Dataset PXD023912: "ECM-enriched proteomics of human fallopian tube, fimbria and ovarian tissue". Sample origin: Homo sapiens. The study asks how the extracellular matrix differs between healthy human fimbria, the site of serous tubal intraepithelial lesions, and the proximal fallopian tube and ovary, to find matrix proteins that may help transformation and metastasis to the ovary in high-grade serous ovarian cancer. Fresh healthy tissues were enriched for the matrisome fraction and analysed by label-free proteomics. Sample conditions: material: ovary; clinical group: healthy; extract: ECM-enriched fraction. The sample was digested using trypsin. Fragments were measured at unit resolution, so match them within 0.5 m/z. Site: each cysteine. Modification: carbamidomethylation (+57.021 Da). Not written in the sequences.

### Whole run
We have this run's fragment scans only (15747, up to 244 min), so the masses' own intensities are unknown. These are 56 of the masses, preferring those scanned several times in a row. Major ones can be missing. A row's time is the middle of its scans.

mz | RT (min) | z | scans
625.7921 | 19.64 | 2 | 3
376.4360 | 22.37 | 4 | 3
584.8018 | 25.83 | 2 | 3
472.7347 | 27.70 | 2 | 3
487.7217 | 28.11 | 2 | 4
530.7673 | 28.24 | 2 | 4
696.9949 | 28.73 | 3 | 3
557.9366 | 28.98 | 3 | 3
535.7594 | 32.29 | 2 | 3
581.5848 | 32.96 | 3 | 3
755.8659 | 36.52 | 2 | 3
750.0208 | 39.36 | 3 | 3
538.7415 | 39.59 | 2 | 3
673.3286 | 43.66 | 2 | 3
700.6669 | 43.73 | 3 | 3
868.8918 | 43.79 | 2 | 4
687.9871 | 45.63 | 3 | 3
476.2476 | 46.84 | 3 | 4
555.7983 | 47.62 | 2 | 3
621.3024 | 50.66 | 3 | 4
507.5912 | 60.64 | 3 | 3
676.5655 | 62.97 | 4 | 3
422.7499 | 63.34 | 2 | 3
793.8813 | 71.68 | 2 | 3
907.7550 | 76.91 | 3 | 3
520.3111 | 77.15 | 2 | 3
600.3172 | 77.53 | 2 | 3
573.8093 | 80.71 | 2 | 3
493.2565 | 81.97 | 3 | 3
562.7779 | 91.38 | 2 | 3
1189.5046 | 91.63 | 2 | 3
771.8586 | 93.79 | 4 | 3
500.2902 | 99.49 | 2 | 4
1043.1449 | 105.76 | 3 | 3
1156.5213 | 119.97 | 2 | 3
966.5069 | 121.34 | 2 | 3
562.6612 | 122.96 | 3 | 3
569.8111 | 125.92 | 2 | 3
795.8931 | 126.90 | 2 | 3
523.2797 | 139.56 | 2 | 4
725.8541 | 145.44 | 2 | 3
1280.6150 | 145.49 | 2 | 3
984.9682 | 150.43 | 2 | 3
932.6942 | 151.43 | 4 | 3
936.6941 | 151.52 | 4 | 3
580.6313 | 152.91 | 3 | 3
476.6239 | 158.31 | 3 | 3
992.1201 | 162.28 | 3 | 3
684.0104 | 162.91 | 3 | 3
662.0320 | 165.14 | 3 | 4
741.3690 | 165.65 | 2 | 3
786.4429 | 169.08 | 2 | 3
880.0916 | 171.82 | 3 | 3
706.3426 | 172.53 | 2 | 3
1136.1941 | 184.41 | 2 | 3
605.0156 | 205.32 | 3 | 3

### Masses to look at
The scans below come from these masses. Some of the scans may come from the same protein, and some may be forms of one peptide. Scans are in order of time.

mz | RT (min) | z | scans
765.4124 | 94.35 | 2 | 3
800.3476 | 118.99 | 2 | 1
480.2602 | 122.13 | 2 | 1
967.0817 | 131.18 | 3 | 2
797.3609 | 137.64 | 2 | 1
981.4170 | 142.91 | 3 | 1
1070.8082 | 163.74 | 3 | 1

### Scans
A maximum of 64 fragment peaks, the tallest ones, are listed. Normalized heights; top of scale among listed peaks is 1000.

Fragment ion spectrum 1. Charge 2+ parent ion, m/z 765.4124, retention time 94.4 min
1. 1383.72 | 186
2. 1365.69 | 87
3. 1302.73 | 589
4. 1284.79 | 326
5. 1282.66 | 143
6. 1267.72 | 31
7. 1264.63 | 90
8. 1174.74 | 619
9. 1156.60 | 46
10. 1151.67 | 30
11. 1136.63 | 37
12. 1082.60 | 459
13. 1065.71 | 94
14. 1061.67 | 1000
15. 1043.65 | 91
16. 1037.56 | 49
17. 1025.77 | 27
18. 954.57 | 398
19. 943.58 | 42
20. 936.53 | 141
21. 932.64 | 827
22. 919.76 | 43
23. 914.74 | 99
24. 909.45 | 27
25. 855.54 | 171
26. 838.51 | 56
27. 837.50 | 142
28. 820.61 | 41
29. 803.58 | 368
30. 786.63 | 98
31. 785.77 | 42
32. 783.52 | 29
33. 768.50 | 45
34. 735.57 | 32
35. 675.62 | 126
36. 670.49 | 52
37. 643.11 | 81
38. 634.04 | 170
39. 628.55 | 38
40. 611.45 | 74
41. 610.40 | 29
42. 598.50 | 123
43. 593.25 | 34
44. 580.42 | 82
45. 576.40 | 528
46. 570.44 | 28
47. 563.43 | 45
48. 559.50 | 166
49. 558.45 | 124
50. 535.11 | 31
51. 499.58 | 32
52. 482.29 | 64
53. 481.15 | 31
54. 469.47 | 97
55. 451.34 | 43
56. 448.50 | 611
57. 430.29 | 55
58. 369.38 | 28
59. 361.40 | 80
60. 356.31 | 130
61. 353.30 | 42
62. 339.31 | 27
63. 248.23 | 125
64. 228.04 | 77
Call: VQQLEEQVQSLTK
Confidence in the match: 99%
Fragment ions:
1061.67	y9
932.64	y8
1174.74	y10
448.50	y4
1302.73	y11
576.40	y5
1082.60	b9
954.57	b8
803.58	y7
1383.72	b12
855.54	b7
559.50	y5-NH3
1282.66	b11
837.50	b7-H2O
936.53	b8-H2O
356.31	b3
675.62	y6
248.23	y2
558.45	y5-H2O
598.50	b5
914.74	y8-H2O
786.63	y7-NH3
469.47	b4
1065.71	b9-NH3
1043.65	y9-H2O
1264.63	b11-H2O
1365.69	b12-H2O
580.42	b5-H2O
643.11	y11-H2O 2+
361.40	y3
430.29	y4-H2O
1156.60	y10-H2O
451.34	b4-H2O
1151.67	b10-H2O
570.44	a5
339.31	b3-NH3

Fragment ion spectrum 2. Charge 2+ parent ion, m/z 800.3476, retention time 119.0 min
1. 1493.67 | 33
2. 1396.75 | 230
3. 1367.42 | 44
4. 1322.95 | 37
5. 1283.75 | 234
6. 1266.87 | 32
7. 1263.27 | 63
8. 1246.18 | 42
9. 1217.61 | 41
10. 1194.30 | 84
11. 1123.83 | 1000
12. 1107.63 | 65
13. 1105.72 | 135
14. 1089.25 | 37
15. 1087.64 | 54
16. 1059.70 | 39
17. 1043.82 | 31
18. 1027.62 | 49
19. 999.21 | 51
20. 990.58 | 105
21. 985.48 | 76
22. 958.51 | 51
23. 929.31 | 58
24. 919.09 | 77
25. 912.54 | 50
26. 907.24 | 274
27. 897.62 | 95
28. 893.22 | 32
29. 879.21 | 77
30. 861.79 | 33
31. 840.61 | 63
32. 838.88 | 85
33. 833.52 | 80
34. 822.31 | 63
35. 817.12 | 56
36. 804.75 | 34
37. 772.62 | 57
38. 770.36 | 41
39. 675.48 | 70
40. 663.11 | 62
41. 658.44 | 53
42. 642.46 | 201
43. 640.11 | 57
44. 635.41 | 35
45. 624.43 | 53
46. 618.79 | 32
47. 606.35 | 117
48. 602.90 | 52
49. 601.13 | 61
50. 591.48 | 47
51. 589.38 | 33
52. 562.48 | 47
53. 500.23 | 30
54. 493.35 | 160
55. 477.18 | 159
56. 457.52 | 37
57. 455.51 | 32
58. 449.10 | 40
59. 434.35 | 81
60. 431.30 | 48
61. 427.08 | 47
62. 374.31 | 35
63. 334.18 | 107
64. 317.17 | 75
Call: [Carbamyl]-CLCPEGFSLSSSGR
Confidence in the match: 90%
Fragment ions:
1123.83	y11
907.24	b7
1283.75	y12
1396.75	y13
642.46	y12 2+
493.35	y5
477.18	b3
1105.72	y11-H2O
606.35	y6
897.62	y9
1194.30	b10
317.17	b2
1107.63	b9
840.61	y8
562.48	y11 2+
589.38	y6-NH3

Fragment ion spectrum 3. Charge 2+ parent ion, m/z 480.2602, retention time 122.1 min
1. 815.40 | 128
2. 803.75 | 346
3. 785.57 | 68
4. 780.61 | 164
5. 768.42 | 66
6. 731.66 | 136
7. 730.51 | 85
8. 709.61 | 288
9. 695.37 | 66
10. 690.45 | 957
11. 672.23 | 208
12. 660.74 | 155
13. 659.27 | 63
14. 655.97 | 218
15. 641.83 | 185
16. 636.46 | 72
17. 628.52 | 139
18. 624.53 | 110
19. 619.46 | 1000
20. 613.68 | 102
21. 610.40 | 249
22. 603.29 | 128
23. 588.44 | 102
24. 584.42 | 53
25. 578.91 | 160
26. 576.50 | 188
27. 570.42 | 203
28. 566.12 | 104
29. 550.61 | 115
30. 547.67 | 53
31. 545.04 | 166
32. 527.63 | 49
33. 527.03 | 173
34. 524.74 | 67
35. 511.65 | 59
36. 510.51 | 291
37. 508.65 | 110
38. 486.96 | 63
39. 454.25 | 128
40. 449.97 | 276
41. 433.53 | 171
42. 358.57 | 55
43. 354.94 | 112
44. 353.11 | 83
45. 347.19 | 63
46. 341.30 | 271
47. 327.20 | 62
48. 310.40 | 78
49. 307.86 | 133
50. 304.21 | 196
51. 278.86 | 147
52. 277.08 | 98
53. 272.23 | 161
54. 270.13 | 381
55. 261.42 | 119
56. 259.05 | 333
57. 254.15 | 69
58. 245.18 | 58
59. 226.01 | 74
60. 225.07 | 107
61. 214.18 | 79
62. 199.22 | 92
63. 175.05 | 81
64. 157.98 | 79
Call: [Carbamyl]-LLASVEER
Confidence in the match: 85%
Fragment ions:
619.46	y5
690.45	y6
270.13	b2
803.75	y7
341.30	b3
304.21	y2
175.05	y1
310.40	y5 2+

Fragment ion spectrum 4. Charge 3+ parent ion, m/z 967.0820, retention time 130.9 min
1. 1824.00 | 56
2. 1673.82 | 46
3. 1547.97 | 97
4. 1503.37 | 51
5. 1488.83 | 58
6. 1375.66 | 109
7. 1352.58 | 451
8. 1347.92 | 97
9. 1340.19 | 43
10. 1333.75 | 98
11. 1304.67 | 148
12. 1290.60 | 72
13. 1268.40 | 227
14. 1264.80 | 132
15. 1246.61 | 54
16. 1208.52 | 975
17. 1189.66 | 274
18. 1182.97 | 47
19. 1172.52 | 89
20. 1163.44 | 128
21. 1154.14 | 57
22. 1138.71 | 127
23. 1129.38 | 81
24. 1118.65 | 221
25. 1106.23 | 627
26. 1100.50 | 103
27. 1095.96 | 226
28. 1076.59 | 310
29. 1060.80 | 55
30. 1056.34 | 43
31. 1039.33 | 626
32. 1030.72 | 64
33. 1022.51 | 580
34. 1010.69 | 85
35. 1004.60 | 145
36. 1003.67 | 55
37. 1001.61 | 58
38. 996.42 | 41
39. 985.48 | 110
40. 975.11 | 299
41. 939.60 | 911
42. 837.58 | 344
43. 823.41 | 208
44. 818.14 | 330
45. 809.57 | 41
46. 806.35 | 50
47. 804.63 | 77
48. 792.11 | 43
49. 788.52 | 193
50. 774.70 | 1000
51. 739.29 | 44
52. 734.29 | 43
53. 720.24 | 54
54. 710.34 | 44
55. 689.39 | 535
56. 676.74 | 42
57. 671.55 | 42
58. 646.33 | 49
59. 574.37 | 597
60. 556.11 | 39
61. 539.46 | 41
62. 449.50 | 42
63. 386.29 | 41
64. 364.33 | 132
Call: SQCCSSLGAAWGSPCTLCQVDPICGK
Confidence in the match: 99%
Fragment ions:
774.70	y13 2+
1208.52	b11
939.60	y16 2+
1106.23	b20 2+
1039.33	y19 2+
574.37	y5
1022.51	b10
689.39	y6
1352.58	b13
837.58	y15-H2O 2+
818.14	y14 2+
1076.59	y9
975.11	y17 2+
1189.66	y10
1268.40	b23 2+
1095.96	y20 2+
823.41	b7
788.52	y7
1004.60	b10-H2O
364.33	y3
1163.44	b21 2+
1333.75	y24-H2O 2+
1547.97	y13
1010.69	y18 2+
1290.60	y11
1001.61	y18-H2O 2+
1824.00	b17
806.35	b7-NH3
1182.97	y22 2+
1673.82	y15-H2O
710.34	b6
671.55	y6-H2O
676.74	b13 2+

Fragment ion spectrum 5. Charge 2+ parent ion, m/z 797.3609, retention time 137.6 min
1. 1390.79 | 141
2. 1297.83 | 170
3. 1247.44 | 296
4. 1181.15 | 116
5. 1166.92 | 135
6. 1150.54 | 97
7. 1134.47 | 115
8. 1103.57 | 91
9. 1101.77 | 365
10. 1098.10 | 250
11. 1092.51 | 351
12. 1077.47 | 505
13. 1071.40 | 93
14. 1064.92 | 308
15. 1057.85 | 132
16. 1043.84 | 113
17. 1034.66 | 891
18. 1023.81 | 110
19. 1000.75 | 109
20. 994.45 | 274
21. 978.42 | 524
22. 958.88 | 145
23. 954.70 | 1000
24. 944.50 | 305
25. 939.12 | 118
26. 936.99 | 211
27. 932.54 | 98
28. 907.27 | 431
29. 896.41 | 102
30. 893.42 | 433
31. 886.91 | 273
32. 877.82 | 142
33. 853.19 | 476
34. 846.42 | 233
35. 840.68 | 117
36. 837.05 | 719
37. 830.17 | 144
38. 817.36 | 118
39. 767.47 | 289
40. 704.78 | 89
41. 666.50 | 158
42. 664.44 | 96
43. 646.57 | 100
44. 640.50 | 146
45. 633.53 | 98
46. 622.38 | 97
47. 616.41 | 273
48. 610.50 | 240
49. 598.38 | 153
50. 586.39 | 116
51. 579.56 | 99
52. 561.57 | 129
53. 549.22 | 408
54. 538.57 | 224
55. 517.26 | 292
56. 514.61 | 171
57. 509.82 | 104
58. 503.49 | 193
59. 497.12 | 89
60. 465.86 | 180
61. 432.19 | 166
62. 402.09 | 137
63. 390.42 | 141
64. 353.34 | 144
Call: [Carbamyl]-CECFPGLAVGLDGR
Confidence in the match: 90%
Fragment ions:
954.70	y10
978.42	b8
1077.47	b9
907.27	b7
1101.77	y11
1247.44	b11
517.26	y5
616.41	y6
598.38	y6-H2O
1390.79	y13
1134.47	b10
622.38	b4-H2O or y12-H2O 2+

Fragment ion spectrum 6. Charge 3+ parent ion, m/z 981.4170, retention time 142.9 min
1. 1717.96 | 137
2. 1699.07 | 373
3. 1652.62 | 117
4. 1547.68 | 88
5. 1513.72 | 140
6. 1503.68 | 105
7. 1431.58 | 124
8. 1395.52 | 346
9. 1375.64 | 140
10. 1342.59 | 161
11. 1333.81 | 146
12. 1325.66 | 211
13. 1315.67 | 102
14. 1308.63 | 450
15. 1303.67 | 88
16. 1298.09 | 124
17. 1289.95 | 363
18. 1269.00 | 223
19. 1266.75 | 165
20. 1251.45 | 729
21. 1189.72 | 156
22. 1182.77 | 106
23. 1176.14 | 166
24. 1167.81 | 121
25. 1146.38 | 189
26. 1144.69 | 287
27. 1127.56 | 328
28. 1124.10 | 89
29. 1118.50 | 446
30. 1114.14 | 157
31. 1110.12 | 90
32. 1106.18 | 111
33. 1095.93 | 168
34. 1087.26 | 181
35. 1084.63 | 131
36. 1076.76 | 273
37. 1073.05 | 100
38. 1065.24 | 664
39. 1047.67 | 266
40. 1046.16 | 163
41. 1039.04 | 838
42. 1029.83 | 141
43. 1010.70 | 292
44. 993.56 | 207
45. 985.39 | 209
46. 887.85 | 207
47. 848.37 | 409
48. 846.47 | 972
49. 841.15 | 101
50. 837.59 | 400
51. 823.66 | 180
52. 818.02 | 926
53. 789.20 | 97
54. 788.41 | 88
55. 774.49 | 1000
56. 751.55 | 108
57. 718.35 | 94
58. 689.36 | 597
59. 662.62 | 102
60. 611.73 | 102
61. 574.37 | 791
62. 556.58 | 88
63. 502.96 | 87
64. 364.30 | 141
Against scan 4, the neutral mass is about 43.01 Da heavier. Shared peaks include that scan's y10, y13, y13 2+, y14 2+, y18 2+, y19 2+, y20 2+ and y22 2+. Moved by the same mass, divided by the ion's charge: that scan's b10 to 1065.24, b11 to 1251.45, b13 to 1395.52, b20 2+ to 1127.56, b23 2+ to 1289.95.
Call: [Carbamyl]-SQCCSSLGAAWGSPCTLCQVDPICGK
Confidence in the match: 80%
Fragment ions:
774.49	y13 2+
846.47	y15 2+
818.02	y14 2+
1039.04	y19 2+
574.37	y5
1251.45	b11
1065.24	b10
689.36	y6
1308.63	b12
1118.50	b20-H2O 2+
848.37	b7-H2O
837.59	y15-H2O 2+
1289.95	b23 2+
1395.52	b13
1127.56	b20 2+
1010.70	y18 2+
1076.76	y9
1095.93	y20 2+
1176.14	b21-H2O 2+
1342.59	y24 2+
1189.72	y10
1333.81	y24-H2O 2+
364.30	y3
1652.62	b15
1182.77	y22 2+
1547.68	y13
788.41	y7

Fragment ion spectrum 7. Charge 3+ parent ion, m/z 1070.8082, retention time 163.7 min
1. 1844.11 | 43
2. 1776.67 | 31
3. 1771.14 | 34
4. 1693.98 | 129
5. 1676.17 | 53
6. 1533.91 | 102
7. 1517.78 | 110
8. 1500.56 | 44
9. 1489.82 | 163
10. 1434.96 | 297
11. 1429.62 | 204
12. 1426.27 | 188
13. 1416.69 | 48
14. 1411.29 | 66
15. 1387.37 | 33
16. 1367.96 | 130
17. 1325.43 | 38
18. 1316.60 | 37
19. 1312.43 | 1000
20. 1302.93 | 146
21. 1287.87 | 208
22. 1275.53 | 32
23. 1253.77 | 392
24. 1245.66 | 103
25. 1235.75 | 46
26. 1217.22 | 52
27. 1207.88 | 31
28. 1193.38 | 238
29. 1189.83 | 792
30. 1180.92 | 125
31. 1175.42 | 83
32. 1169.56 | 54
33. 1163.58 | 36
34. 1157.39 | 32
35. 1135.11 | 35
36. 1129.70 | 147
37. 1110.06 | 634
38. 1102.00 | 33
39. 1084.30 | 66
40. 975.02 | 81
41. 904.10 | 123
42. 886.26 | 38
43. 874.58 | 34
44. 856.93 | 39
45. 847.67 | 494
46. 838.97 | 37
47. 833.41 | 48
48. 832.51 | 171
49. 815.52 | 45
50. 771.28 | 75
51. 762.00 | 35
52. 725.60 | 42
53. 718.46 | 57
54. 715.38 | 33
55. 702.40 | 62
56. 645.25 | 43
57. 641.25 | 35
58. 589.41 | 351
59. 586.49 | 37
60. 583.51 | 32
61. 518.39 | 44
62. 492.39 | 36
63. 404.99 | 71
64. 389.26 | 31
Call: no confident match

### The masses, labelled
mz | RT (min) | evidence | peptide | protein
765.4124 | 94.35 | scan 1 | VQQLEEQVQSLTK | EMILIN1
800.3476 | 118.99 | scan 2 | [Carbamyl]-CLCPEGFSLSSSGR | FBN1
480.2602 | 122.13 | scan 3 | [Carbamyl]-LLASVEER | EMILIN1
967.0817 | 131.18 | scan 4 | SQCCSSLGAAWGSPCTLCQVDPICGK | FBN1
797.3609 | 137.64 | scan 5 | [Carbamyl]-CECFPGLAVGLDGR | FBN1
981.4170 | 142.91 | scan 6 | [Carbamyl]-SQCCSSLGAAWGSPCTLCQVDPICGK (uncertain) | FBN1, if the peptide is right
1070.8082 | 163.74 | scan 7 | not assigned | -

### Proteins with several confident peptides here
- Scans 1 and 3: 2 peptides of EMILIN-1 (EMILIN1, Q9Y6C2). These scans cover residues 178-190 and 329-336 of its 1016 residues.
- Scans 2, 4 and 5: 3 peptides of Fibrillin-1 (FBN1, P35555). These scans cover residues 637-650, 873-898 and 2038-2051 of its 2871 residues. Scan 6 may belong here too.